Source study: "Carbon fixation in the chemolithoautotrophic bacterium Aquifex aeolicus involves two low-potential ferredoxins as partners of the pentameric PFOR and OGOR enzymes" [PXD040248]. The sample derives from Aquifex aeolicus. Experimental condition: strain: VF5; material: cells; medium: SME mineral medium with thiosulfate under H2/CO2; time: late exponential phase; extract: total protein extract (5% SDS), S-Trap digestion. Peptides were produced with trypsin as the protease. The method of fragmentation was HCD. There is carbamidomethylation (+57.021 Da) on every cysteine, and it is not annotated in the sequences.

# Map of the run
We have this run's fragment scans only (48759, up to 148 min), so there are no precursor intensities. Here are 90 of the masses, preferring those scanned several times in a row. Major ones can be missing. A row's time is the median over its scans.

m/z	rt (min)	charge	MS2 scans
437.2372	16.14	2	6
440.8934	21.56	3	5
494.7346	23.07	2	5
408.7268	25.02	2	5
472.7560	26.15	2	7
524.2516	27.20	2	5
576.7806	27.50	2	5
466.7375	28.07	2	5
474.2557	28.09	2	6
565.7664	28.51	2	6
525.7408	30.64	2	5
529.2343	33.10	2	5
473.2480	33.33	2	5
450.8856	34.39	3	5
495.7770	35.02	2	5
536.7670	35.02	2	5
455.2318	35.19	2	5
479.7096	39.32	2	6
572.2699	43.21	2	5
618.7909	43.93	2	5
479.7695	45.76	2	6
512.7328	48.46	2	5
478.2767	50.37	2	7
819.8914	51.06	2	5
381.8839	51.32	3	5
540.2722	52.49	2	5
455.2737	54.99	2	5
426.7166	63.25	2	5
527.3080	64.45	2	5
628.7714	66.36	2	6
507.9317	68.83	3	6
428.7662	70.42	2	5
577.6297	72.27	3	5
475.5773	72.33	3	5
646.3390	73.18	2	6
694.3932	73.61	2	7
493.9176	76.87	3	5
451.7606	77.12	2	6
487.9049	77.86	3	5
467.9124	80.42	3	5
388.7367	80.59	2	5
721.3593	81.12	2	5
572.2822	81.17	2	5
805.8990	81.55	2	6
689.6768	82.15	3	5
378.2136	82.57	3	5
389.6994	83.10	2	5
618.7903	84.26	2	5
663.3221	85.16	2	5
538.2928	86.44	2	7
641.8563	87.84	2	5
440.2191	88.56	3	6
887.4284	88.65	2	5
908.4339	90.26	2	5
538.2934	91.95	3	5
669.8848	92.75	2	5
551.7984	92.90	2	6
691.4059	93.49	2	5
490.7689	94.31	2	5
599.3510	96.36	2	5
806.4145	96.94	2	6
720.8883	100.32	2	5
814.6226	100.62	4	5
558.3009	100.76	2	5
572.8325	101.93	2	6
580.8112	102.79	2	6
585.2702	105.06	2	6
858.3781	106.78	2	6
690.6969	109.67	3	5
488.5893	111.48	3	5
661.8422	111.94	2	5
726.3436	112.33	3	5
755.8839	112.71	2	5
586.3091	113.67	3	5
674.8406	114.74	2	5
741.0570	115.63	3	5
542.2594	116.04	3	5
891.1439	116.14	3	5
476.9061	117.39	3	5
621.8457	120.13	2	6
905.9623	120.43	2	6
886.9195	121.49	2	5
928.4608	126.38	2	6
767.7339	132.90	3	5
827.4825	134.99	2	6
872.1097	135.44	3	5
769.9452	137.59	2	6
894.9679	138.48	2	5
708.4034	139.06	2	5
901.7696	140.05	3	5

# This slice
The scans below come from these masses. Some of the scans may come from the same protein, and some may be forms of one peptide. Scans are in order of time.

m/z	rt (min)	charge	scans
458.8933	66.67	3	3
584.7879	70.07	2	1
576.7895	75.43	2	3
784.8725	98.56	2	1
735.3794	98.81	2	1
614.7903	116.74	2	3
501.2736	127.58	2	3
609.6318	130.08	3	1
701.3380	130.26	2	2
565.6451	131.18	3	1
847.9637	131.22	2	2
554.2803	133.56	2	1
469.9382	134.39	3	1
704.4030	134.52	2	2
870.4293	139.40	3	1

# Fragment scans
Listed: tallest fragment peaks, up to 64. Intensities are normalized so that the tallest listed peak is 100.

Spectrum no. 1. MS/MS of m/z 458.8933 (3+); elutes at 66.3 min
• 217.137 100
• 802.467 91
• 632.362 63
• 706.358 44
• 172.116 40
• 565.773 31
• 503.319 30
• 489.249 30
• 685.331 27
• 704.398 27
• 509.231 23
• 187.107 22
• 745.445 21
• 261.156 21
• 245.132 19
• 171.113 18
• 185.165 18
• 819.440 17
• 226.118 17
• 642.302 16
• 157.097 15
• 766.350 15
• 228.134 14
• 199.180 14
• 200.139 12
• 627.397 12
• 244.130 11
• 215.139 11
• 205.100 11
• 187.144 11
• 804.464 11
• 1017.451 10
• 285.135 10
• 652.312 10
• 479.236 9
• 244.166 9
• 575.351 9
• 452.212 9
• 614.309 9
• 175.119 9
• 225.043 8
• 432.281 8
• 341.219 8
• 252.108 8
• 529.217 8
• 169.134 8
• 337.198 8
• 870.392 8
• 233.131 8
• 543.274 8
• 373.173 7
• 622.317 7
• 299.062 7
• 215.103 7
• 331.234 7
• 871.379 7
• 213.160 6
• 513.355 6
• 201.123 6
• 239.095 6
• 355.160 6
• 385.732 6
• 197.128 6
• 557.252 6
Likeliest peptide: MLLGGHNYPMNK - 99%
Protein: Beta lactamase (cphA2, O67103)
Ion assignments: 217.137 (a2), 565.773 (y10(2+)), 489.249 (y4), 509.231 (y9(2+)), 261.156 (y2), 245.132 (b2), 766.350 (y6), 228.134 (internal-LGG), 244.130 (y2-17), 1017.451 (y9), 652.312 (y5), 452.212 (y7(2+)), 341.219 (internal-LLGG), 252.108 (internal-GGH), 622.317 (y11(2+))
Apparently also in the isolation window: LGIEATAIK, charge 2, m/z 458.28; its peaks: 171.113 (b2), 331.234 (y3), 432.281 (y4), 503.319 (y5), 632.362 (y6), 745.445 (y7), 802.467 (y8)

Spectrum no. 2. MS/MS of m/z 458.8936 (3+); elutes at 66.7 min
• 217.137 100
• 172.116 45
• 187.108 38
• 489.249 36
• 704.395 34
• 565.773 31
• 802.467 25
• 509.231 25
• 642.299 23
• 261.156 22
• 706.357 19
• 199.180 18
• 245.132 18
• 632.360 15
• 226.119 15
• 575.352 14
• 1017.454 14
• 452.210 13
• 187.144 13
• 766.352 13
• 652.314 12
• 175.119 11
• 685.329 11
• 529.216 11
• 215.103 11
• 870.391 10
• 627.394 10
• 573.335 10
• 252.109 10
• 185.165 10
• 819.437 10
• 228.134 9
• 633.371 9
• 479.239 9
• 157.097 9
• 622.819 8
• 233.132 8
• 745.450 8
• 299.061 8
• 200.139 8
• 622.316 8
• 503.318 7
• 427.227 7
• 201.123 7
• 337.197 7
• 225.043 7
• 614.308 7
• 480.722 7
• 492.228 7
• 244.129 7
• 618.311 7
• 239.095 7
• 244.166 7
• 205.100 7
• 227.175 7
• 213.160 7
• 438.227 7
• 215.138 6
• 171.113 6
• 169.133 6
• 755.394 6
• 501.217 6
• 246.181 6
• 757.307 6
Same precursor as scan 1 and at about the same time. The peaks in common include that scan's y4, y5, y6, y7(2+), y9, y9(2+), y10(2+) and y11(2+).
Likeliest peptide: MLLGGHNYPMNK - 99%
Protein: Beta lactamase (cphA2, O67103)
Ion assignments: 217.137 (a2), 489.249 (y4), 565.773 (y10(2+)), 509.231 (y9(2+)), 261.156 (y2), 245.132 (b2), 1017.454 (y9), 452.210 (y7(2+)), 766.352 (y6), 652.314 (y5), 252.109 (internal-GGH), 228.134 (internal-LGG), 622.819 (y11(2+)+i), 622.316 (y11(2+)), 480.722 (y8(2+)), 244.129 (y2-17)
Apparently also in the isolation window: LGIEATAIK, charge 2, m/z 458.28; its peaks: 171.113 (b2), 503.318 (y5), 632.360 (y6), 745.450 (y7), 802.467 (y8)

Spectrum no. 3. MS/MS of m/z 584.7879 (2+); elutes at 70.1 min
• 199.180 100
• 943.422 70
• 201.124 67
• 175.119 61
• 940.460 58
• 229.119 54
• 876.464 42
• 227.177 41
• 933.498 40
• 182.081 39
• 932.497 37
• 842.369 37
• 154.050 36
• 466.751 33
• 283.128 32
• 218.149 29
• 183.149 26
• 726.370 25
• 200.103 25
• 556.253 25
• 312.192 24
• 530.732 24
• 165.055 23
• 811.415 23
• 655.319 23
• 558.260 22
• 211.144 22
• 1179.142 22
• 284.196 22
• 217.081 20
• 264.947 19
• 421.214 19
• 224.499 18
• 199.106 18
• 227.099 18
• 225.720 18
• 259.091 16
Likeliest peptide: VEENLYM[+15.9949]VR - 90%
Protein: Beta lactamase (cphA2, O67103)
Ion assignments: 201.124 (a2), 175.119 (y1), 940.460 (y7), 229.119 (b2), 811.415 (y6)

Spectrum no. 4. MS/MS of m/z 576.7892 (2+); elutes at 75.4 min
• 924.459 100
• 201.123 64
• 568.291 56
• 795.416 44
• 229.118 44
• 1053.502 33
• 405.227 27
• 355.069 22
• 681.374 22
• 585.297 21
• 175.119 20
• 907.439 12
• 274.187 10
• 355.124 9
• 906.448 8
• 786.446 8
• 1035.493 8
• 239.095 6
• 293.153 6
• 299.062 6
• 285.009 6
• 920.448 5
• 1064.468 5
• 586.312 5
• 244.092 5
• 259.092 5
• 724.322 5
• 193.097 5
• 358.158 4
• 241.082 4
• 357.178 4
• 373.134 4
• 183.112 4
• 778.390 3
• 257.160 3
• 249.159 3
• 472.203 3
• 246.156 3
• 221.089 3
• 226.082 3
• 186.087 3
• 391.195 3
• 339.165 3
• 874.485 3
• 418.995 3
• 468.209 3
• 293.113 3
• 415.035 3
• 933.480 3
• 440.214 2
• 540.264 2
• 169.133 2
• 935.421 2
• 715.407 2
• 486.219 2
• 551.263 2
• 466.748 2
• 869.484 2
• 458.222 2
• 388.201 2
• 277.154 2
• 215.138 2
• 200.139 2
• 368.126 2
Against scan 3, the neutral mass is about 16.00 Da lighter. The peaks in common include that scan's b2 and y1. Shifted by that mass: that scan's y6 to 795.416, y7 to 924.459.
Likeliest peptide: VEENLYMVR - 99%
Protein: Beta lactamase (cphA2, O67103)
Ion assignments: 924.459 (y7), 201.123 (a2), 568.291 (y4), 795.416 (y6), 229.118 (b2), 1053.502 (y8), 405.227 (y3), 681.374 (y5), 175.119 (y1), 907.439 (y7-17), 274.187 (y2), 355.124 (internal-EEN-18), 906.448 (y7-18), 1035.493 (y8-18), 244.092 (internal-EN), 259.092 (internal-EE), 358.158 (b3), 241.082 (internal-EE-18), 357.178 (internal-ENL), 373.134 (internal-EEN), 778.390 (y6-17), 257.160 (y2-17), 249.159 (internal-LY-28), 472.203 (b4), 226.082 (internal-EN-18), 391.195 (internal-NLY), 339.165 (internal-ENL-18), 486.219 (internal-EENL), 551.263 (y4-17), 388.201 (y3-17), 277.154 (internal-LY)

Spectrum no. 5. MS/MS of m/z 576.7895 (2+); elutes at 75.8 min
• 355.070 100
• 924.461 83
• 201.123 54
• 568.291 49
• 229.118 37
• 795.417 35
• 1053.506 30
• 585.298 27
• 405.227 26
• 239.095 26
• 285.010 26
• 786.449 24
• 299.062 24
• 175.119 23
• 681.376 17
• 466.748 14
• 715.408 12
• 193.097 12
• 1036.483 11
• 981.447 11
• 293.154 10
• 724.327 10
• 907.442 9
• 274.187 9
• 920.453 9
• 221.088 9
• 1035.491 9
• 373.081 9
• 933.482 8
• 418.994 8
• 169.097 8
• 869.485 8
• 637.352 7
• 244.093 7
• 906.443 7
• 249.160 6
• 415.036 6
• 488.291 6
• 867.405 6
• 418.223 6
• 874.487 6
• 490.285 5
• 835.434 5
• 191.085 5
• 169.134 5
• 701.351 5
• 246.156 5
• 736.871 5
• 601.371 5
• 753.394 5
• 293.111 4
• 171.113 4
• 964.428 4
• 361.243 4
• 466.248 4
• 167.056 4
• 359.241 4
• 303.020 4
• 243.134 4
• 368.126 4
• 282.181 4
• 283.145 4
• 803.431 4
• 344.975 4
The same precursor as scan 4 and at about the same time. Shared peaks include that scan's y1, y2, y3, y4, y5, y6, y7 and y8.
Likeliest peptide: VEENLYMVR - 99%
Protein: Beta lactamase (cphA2, O67103)
Ion assignments: 924.461 (y7), 201.123 (a2), 568.291 (y4), 229.118 (b2), 795.417 (y6), 1053.506 (y8), 405.227 (y3), 175.119 (y1), 681.376 (y5), 1036.483 (y8-17), 907.442 (y7-17), 274.187 (y2), 1035.491 (y8-18), 244.093 (internal-EN), 906.443 (y7-18)

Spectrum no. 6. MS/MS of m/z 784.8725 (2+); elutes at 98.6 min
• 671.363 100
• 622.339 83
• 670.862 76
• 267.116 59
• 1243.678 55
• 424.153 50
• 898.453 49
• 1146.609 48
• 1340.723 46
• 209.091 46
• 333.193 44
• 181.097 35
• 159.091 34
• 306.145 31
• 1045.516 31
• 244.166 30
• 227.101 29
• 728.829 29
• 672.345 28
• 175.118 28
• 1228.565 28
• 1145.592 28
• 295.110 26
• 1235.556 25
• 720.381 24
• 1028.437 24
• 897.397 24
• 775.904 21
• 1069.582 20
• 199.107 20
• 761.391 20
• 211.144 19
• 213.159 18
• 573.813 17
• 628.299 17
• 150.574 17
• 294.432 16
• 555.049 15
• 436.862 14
Likeliest peptide: MYEVFHNTNVWK selected as M+1 - 99%
Protein: Beta lactamase (cphA2, O67103)
Ion assignments: 267.116 (a2), 424.153 (b3), 898.453 (y7), 333.193 (y2), 159.091 (Imm-W), 1045.516 (y8), 295.110 (b2), 1235.556 (b10), 761.391 (y6)

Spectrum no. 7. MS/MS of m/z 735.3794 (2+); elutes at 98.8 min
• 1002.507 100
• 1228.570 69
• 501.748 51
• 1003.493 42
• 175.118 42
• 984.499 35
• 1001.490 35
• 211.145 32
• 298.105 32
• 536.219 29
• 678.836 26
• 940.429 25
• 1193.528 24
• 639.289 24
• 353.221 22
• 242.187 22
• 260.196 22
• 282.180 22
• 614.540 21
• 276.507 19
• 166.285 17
Likeliest peptide: LKDEGYFIDEIK - 90%
Protein: Beta lactamase (cphA2, O67103)
Ion assignments: 1228.570 (y10), 984.499 (y8), 678.836 (y11(2+)), 1193.528 (b10-17), 242.187 (b2), 260.196 (y2)

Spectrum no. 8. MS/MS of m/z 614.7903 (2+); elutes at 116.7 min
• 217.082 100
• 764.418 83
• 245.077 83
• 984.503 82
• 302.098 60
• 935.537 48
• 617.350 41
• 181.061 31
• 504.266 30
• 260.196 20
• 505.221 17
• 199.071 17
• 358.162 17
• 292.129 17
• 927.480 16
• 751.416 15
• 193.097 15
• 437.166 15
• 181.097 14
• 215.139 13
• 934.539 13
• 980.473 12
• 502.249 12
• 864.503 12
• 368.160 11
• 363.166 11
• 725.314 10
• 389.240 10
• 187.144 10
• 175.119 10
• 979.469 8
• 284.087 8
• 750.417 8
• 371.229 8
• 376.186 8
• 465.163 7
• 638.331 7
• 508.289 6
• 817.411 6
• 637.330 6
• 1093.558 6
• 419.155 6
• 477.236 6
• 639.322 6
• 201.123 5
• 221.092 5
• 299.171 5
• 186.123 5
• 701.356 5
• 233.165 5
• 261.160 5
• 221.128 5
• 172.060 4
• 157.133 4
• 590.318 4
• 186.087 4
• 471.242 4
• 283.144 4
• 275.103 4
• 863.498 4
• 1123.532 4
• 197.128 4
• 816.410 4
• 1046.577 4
Likeliest peptide: DEGYFIDEIK - 99%
Protein: Beta lactamase (cphA2, O67103)
Ion assignments: 217.082 (a2), 764.418 (y6), 245.077 (b2), 984.503 (y8), 302.098 (b3), 617.350 (y5), 504.266 (y4), 260.196 (y2), 358.162 (internal-IDE), 927.480 (y7), 193.097 (internal-GY-28), 437.166 (a4), 368.160 (internal-GYF), 725.314 (b6), 389.240 (y3), 284.087 (b3-18), 371.229 (y3-18), 376.186 (internal-FID), 465.163 (b4), 221.092 (internal-GY), 233.165 (internal-FI-28), 261.160 (internal-FI), 471.242 (internal-IDEI)
Apparently also in the isolation window: YQALLEGYLR, charge 2, m/z 613.33; its peaks: 175.119 (y1), 292.129 (b2), 363.166 (b3), 508.289 (y4), 637.330 (y5), 750.417 (y6), 863.498 (y7), 934.539 (y8)

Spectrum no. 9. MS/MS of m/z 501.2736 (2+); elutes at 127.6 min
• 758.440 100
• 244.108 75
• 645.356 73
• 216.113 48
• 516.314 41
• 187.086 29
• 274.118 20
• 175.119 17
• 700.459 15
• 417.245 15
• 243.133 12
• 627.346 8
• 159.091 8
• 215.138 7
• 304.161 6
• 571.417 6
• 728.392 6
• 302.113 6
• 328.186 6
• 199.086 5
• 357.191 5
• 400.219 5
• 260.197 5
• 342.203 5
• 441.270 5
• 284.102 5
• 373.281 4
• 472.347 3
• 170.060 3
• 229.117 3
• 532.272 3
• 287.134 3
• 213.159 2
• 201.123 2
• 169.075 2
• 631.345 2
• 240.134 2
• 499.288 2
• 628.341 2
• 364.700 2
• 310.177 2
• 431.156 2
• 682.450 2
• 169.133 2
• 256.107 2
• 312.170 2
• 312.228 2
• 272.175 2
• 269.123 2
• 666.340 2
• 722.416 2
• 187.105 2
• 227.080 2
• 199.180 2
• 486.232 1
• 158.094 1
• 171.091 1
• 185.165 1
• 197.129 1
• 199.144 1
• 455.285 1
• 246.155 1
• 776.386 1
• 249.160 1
Likeliest peptide: GWLEVLER - 99%
Protein: Beta lactamase (cphA2, O67103)
Ion assignments: 758.440 (y6), 244.108 (b2), 645.356 (y5), 216.113 (a2), 516.314 (y4), 175.119 (y1), 417.245 (y3), 243.133 (internal-LE), 627.346 (y5-18), 159.091 (Imm-W), 215.138 (internal-LE-28), 304.161 (y2), 357.191 (b3), 400.219 (y3-17), 342.203 (internal-LEV), 229.117 (internal-EV), 287.134 (y2-17), 213.159 (internal-VL), 201.123 (internal-EV-28), 499.288 (y4-17), 486.232 (b4), 158.094 (y1-17), 185.165 (internal-VL-28), 455.285 (internal-LEVL)

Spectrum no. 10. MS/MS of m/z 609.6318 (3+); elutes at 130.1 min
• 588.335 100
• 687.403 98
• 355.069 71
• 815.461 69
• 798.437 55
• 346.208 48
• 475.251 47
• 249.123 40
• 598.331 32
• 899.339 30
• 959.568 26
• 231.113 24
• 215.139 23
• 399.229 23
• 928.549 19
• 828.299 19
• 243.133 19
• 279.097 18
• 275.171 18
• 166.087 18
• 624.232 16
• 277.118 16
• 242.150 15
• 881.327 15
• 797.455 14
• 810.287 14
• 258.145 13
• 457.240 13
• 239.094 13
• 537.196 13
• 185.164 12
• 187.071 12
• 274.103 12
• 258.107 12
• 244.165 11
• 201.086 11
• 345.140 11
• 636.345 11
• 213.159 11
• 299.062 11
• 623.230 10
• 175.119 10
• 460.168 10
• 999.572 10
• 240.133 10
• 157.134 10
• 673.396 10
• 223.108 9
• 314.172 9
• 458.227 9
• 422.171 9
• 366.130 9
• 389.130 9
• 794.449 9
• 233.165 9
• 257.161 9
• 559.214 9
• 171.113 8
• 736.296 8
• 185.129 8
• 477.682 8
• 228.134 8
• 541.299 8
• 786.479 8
Likeliest peptide: EFYDSGEALQVLEAQK - 99%
Protein: Beta lactamase (cphA2, O67103)
Ion assignments: 588.335 (y5), 687.403 (y6), 815.461 (y7), 798.437 (y7-17), 346.208 (y3), 475.251 (y4), 249.123 (a2), 899.339 (b8), 215.139 (internal-LE-28), 399.229 (y7-18(2+)), 928.549 (y8), 828.299 (b7), 243.133 (internal-LE), 279.097 (internal-YD), 275.171 (y2), 624.232 (b5-18), 277.118 (b2), 242.150 (internal-LQ), 881.327 (b8-18), 797.455 (y7-18), 810.287 (b7-18), 258.145 (y2-17), 457.240 (y4-18), 537.196 (b4-18), 185.164 (internal-VL-28), 187.071 (internal-GE), 274.103 (internal-SGE), 258.107 (internal-GEA), 201.086 (internal-EA), 345.140 (internal-SGEA), 213.159 (internal-VL), 157.134 (internal-AL-28), 314.172 (internal-EAL), 458.227 (y4-17), 422.171 (b3-18), 366.130 (internal-YDS), 389.130 (internal-DSGE), 257.161 (y2-18), 185.129 (internal-AL), 228.134 (internal-QV)

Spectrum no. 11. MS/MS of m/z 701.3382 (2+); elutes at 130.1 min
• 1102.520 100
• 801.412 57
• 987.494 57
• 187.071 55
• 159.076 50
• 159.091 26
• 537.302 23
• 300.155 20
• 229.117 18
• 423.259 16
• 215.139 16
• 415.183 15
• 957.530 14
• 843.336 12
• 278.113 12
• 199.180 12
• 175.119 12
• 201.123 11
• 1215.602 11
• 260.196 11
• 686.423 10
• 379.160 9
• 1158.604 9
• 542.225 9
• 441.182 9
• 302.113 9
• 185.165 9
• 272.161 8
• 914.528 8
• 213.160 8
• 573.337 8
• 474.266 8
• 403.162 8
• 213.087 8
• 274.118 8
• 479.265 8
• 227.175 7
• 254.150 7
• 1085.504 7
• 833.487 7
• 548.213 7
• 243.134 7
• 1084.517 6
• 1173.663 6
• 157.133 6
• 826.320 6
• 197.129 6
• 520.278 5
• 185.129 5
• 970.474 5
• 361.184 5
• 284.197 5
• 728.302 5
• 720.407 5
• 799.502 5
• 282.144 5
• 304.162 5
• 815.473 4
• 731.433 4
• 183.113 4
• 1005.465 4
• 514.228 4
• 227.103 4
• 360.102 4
Likeliest peptide: DAIDWTYNYIK - 99%
Protein: Beta lactamase (cphA2, O67103)
Ion assignments: 1102.520 (y8), 801.412 (y6), 987.494 (y7), 187.071 (b2), 159.076 (a2), 159.091 (Imm-W), 537.302 (y4), 300.155 (b3), 229.117 (internal-ID), 423.259 (y3), 415.183 (b4), 278.113 (internal-YN), 201.123 (internal-ID-28), 1215.602 (y9), 260.196 (y2), 379.160 (internal-TYN), 542.225 (internal-TYNY), 302.113 (internal-DW), 272.161 (a3), 403.162 (internal-DWT), 274.118 (internal-DW-28), 1084.517 (y8-18), 157.133 (internal-AI-28), 520.278 (y4-17), 185.129 (internal-AI), 970.474 (y7-17), 282.144 (b3-18)
Apparently also in the isolation window: EDPDIIFVGEIR, charge 2, m/z 701.87; its peaks: 175.119 (y1), 474.266 (y4), 573.337 (y5), 720.407 (y6), 833.487 (y7)

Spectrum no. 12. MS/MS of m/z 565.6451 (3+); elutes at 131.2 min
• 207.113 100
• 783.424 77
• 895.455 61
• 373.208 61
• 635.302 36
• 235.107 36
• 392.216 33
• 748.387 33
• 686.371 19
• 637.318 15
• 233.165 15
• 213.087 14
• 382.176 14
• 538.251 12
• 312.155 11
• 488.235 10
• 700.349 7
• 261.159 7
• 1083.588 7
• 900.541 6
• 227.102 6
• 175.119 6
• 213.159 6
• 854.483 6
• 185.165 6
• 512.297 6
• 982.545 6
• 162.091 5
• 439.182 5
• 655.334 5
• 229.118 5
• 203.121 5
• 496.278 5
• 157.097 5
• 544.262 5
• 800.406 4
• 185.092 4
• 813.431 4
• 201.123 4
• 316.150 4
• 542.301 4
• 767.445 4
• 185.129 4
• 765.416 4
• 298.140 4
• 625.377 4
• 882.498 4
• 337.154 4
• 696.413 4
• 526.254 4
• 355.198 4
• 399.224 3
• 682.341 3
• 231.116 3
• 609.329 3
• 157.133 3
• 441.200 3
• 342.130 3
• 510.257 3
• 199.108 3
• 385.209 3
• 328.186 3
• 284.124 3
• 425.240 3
Likeliest peptide: GVLDSVELVPPDEVVK - 90%
Protein: Beta lactamase (cphA2, O67103)
Ion assignments: 783.424 (y7), 392.216 (y7(2+)), 686.371 (y6), 637.318 (internal-PPDEVV), 538.251 (internal-PPDEV), 700.349 (b7), 439.182 (internal-PPDE), 157.097 (b2), 813.431 (b8), 316.150 (internal-LDS), 765.416 (y7-18), 298.140 (internal-LDS-18), 882.498 (y8), 682.341 (b7-18), 441.200 (internal-PDEV), 342.130 (internal-PDE), 385.209 (b4), 328.186 (internal-VLD)
Apparently also in the isolation window: SFFLFDPEK, charge 2, m/z 565.28; its peaks: 235.107 (b2), 373.208 (y3), 382.176 (b3), 488.235 (y4), 635.302 (y5), 748.387 (y6), 895.455 (y7)

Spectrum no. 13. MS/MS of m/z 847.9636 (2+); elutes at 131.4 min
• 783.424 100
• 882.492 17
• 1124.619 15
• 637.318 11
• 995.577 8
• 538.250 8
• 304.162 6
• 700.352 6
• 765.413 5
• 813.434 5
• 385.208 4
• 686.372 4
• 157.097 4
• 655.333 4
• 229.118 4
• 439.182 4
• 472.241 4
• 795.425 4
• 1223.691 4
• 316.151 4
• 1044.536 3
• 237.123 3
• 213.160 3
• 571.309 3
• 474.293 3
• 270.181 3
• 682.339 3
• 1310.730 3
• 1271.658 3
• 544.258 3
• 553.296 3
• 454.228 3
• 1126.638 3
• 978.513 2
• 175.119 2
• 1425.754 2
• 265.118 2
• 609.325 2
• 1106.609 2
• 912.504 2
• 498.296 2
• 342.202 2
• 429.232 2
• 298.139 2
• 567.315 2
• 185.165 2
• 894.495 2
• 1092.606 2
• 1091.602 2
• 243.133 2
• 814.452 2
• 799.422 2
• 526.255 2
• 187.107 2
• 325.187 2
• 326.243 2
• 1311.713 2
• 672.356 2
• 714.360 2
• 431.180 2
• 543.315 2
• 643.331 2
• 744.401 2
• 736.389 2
Same neutral mass as scan 12, in a different charge state and at about the same time. Recurring here: that scan's b2, b4, b7, b8, y6, y7 and y8.
Likeliest peptide: GVLDSVELVPPDEVVK - 99%
Protein: Beta lactamase (cphA2, O67103)
Ion assignments: 783.424 (y7), 882.492 (y8), 1124.619 (y10), 637.318 (internal-PPDEVV), 995.577 (y9), 538.250 (internal-PPDEV), 700.352 (b7), 765.413 (y7-18), 813.434 (b8), 385.208 (b4), 686.372 (y6), 157.097 (b2), 229.118 (internal-LD), 439.182 (internal-PPDE), 472.241 (b5), 795.425 (b8-18), 1223.691 (y11), 316.151 (internal-LDS), 213.160 (internal-VL), 571.309 (b6), 474.293 (y4), 270.181 (b3), 682.339 (b7-18), 1310.730 (y12), 553.296 (b6-18), 454.228 (b5-18), 1425.754 (y13), 1106.609 (b11), 912.504 (b9), 498.296 (y9(2+)), 342.202 (internal-VEL), 429.232 (internal-SVEL), 298.139 (internal-LDS-18), 185.165 (internal-VL-28), 894.495 (b9-18), 243.133 (internal-EL), 187.107 (internal-SV), 672.356 (a7), 431.180 (internal-DSVE), 543.315 (a6)

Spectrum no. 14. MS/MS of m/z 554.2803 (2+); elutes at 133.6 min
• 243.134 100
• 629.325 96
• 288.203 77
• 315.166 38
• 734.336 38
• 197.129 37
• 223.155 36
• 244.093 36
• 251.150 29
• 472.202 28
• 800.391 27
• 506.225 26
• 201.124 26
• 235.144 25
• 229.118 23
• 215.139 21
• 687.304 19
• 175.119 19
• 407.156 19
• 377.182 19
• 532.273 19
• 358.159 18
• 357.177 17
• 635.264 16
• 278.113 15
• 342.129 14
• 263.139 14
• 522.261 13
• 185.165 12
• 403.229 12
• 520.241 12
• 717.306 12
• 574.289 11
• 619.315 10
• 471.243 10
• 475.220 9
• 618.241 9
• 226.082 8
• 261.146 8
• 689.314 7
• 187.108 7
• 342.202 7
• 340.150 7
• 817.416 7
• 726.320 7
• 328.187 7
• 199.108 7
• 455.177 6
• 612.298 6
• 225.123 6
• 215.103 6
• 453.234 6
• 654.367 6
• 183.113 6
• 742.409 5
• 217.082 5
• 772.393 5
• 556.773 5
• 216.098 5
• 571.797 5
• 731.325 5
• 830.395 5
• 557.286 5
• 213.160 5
Likeliest peptide: VYNELDLEL - 99%
Protein: Beta lactamase (cphA2, O67103)
Ion assignments: 243.134 (y2-18), 734.336 (b6), 472.202 (internal-NELD), 506.225 (b4), 235.144 (a2), 407.156 (internal-YNE), 377.182 (b3), 358.159 (internal-ELD), 357.177 (internal-NEL), 263.139 (b2), 520.241 (internal-YNEL), 717.306 (b6-17), 619.315 (b5), 471.243 (y4-18), 261.146 (y2), 342.202 (internal-LDL), 340.150 (internal-ELD-18), 830.395 (b7-17)
Apparently also in the isolation window: HISYGEIKDVLSELPEDIR, charge 4, m/z 554.04; its peaks: 175.119 (y1), 251.150 (b2), 288.203 (y2), 403.229 (y3), 532.273 (y4), 629.325 (y5), 742.409 (y6), 800.391 (b7)

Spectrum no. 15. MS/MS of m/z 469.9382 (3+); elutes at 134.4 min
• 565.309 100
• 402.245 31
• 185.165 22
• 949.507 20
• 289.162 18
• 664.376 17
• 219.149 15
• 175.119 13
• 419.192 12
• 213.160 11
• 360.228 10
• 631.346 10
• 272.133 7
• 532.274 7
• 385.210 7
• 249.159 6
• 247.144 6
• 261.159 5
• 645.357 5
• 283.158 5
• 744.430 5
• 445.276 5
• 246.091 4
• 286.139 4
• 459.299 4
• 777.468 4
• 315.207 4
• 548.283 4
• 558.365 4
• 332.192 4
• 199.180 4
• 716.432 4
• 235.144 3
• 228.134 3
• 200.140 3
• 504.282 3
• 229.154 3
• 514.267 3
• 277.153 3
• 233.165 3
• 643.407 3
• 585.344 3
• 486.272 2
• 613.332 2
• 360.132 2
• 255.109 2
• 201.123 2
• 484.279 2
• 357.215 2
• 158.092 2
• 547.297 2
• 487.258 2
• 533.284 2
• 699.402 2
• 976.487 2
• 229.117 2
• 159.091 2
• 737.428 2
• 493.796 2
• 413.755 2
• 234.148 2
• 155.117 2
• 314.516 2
Likeliest peptide: VLFVGDLVYINR - 99%
Protein: Beta lactamase (cphA2, O67103)
Ion assignments: 565.309 (y4), 402.245 (y3), 185.165 (a2), 949.507 (y8), 289.162 (y2), 664.376 (y5), 219.149 (internal-FV-28), 175.119 (y1), 419.192 (internal-FVGD), 213.160 (b2), 360.228 (b3), 631.346 (b6), 272.133 (y2-17), 385.210 (internal-VGDL), 249.159 (internal-YI-28), 247.144 (internal-FV), 261.159 (internal-LF), 283.158 (y4(2+)), 744.430 (b7), 286.139 (internal-GDL), 459.299 (b4), 777.468 (y6), 548.283 (y4-17), 716.432 (a7), 228.134 (internal-IN), 200.140 (internal-IN-28), 277.153 (internal-YI), 233.165 (internal-LF-28), 613.332 (b6-18), 201.123 (internal-DL-28), 158.092 (y1-17), 547.297 (y4-18), 229.117 (internal-DL)

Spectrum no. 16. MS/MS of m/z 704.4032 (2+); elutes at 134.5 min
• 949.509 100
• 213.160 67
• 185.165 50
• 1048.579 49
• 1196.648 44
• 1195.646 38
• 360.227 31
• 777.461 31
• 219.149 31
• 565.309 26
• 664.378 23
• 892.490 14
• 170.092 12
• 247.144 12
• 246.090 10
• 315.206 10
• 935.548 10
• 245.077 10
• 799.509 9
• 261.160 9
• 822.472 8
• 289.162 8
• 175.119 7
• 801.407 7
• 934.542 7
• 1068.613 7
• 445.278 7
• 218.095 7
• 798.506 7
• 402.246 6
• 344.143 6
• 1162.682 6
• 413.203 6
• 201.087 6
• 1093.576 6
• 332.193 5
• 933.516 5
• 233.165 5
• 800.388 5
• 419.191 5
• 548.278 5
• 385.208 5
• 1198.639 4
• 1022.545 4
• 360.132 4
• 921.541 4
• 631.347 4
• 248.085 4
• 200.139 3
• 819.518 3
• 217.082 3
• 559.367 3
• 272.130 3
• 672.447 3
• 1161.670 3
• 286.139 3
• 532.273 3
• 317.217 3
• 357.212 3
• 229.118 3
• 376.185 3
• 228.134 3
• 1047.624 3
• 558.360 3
Same neutral mass as scan 15, at another charge and at about the same time. Shared peaks include scan 15's b6, y1, y2, y3, y4, y5, y6 and y8.
Likeliest peptide: VLFVGDLVYINR - 99%
Protein: Beta lactamase (cphA2, O67103)
Ion assignments: 949.509 (y8), 213.160 (b2), 185.165 (a2), 1048.579 (y9), 1196.648 (y10+i), 1195.646 (y10), 360.227 (b3), 777.461 (y6), 219.149 (internal-FV-28), 565.309 (y4), 664.378 (y5), 892.490 (y7), 247.144 (internal-FV), 261.160 (internal-LF), 289.162 (y2), 175.119 (y1), 402.246 (y3), 233.165 (internal-LF-28), 419.191 (internal-FVGD), 548.278 (y4-17), 385.208 (internal-VGDL), 631.347 (b6), 200.139 (internal-IN-28), 286.139 (internal-GDL), 229.118 (internal-DL), 228.134 (internal-IN)

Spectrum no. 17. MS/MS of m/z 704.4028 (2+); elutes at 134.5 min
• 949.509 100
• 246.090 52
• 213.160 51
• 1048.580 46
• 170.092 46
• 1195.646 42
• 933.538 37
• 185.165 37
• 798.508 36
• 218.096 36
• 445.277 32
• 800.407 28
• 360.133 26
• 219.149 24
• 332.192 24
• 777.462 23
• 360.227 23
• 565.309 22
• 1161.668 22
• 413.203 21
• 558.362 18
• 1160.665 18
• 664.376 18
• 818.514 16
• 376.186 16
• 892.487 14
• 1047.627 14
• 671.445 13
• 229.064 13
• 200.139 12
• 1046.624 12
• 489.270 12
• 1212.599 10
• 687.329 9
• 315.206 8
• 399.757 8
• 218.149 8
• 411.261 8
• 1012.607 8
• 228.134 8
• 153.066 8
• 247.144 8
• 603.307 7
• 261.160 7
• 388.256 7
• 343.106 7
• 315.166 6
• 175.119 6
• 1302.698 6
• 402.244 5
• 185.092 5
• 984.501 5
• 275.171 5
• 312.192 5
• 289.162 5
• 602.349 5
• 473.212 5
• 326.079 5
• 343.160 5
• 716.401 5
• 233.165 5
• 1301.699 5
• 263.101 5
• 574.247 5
The same precursor as scan 16 and at about the same time. Recurring here: scan 16's y3, y4, y5, y6, y7, y8, y9 and y10.
Likeliest peptide: VLFVGDLVYINR - 99%
Protein: Beta lactamase (cphA2, O67103)
Ion assignments: 949.509 (y8), 213.160 (b2), 1048.580 (y9), 1195.646 (y10), 185.165 (a2), 777.462 (y6), 360.227 (b3), 565.309 (y4), 664.376 (y5), 892.487 (y7), 175.119 (y1), 402.244 (y3), 289.162 (y2)
Apparently also in the isolation window: KDNTDLLPSIDVPTLVIAGK, charge 3, m/z 703.73; its peaks: 275.171 (y3), 388.256 (y4), 574.247 (b5), 687.329 (b6), 798.508 (y8), 984.501 (b9), 1012.607 (y10)

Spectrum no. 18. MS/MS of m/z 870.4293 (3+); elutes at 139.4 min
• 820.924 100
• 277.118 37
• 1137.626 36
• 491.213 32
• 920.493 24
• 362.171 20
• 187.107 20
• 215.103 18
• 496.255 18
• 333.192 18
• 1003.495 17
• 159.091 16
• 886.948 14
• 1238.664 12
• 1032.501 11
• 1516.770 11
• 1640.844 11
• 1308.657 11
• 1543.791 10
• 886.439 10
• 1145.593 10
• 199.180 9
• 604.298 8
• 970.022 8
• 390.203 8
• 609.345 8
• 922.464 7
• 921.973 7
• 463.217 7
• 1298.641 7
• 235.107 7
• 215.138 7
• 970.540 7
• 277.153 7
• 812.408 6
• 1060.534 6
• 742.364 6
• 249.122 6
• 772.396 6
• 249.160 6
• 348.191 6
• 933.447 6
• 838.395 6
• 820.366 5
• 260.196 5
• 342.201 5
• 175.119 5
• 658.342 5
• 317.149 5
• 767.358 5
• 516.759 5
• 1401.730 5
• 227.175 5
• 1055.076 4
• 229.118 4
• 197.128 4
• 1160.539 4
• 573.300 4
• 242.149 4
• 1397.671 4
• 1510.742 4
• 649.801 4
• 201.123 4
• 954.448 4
Likeliest peptide: DVFEIYAMPPAHTNSDLVIYWK - 99%
Protein: Beta lactamase (cphA2, O67103)
Ion assignments: 820.924 (y14(2+)), 277.118 (internal-FE), 491.213 (b4), 362.171 (b3), 187.107 (a2), 215.103 (b2), 496.255 (y3), 333.192 (y2), 1003.495 (y17(2+)), 159.091 (Imm-W), 886.948 (y15(2+)+i), 1640.844 (y14), 1543.791 (y13), 886.439 (y15(2+)), 604.298 (b5), 390.203 (internal-FEI), 609.345 (y4), 463.217 (a4), 235.107 (internal-YA), 277.153 (internal-IY), 812.408 (y14-17(2+)), 249.122 (internal-FE-28), 772.396 (y13(2+)), 249.160 (internal-IY-28), 348.191 (internal-IYA), 838.395 (b7), 767.358 (b6), 229.118 (internal-DL), 201.123 (internal-DL-28)

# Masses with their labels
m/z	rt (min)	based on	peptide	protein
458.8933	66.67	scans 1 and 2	MLLGGHNYPMNK	cphA2
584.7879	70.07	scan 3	VEENLYM[+15.9949]VR	cphA2
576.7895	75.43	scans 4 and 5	VEENLYMVR	cphA2
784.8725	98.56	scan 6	MYEVFHNTNVWK selected as M+1	cphA2
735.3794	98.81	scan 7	LKDEGYFIDEIK	cphA2
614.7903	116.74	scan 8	DEGYFIDEIK	cphA2
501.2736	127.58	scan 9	GWLEVLER	cphA2
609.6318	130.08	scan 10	EFYDSGEALQVLEAQK	cphA2
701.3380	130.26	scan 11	DAIDWTYNYIK	cphA2
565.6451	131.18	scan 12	GVLDSVELVPPDEVVK	cphA2
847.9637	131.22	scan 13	GVLDSVELVPPDEVVK	cphA2
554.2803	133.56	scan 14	VYNELDLEL	cphA2
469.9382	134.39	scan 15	VLFVGDLVYINR	cphA2
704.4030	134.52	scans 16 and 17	VLFVGDLVYINR	cphA2
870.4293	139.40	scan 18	DVFEIYAMPPAHTNSDLVIYWK	cphA2

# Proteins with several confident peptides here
- Scans 1, 2, 3, 4, 5, 6, 7, 8, 9, 10, 11, 12, 13, 14, 15, 16, 17 and 18: 12 peptides of Beta lactamase (cphA2, O67103). These scans cover residues 28-36, 123-138, 143-158, 168-189, 193-204, 217-224, 232-254, 263-274 and 287-307 of its 307 residues.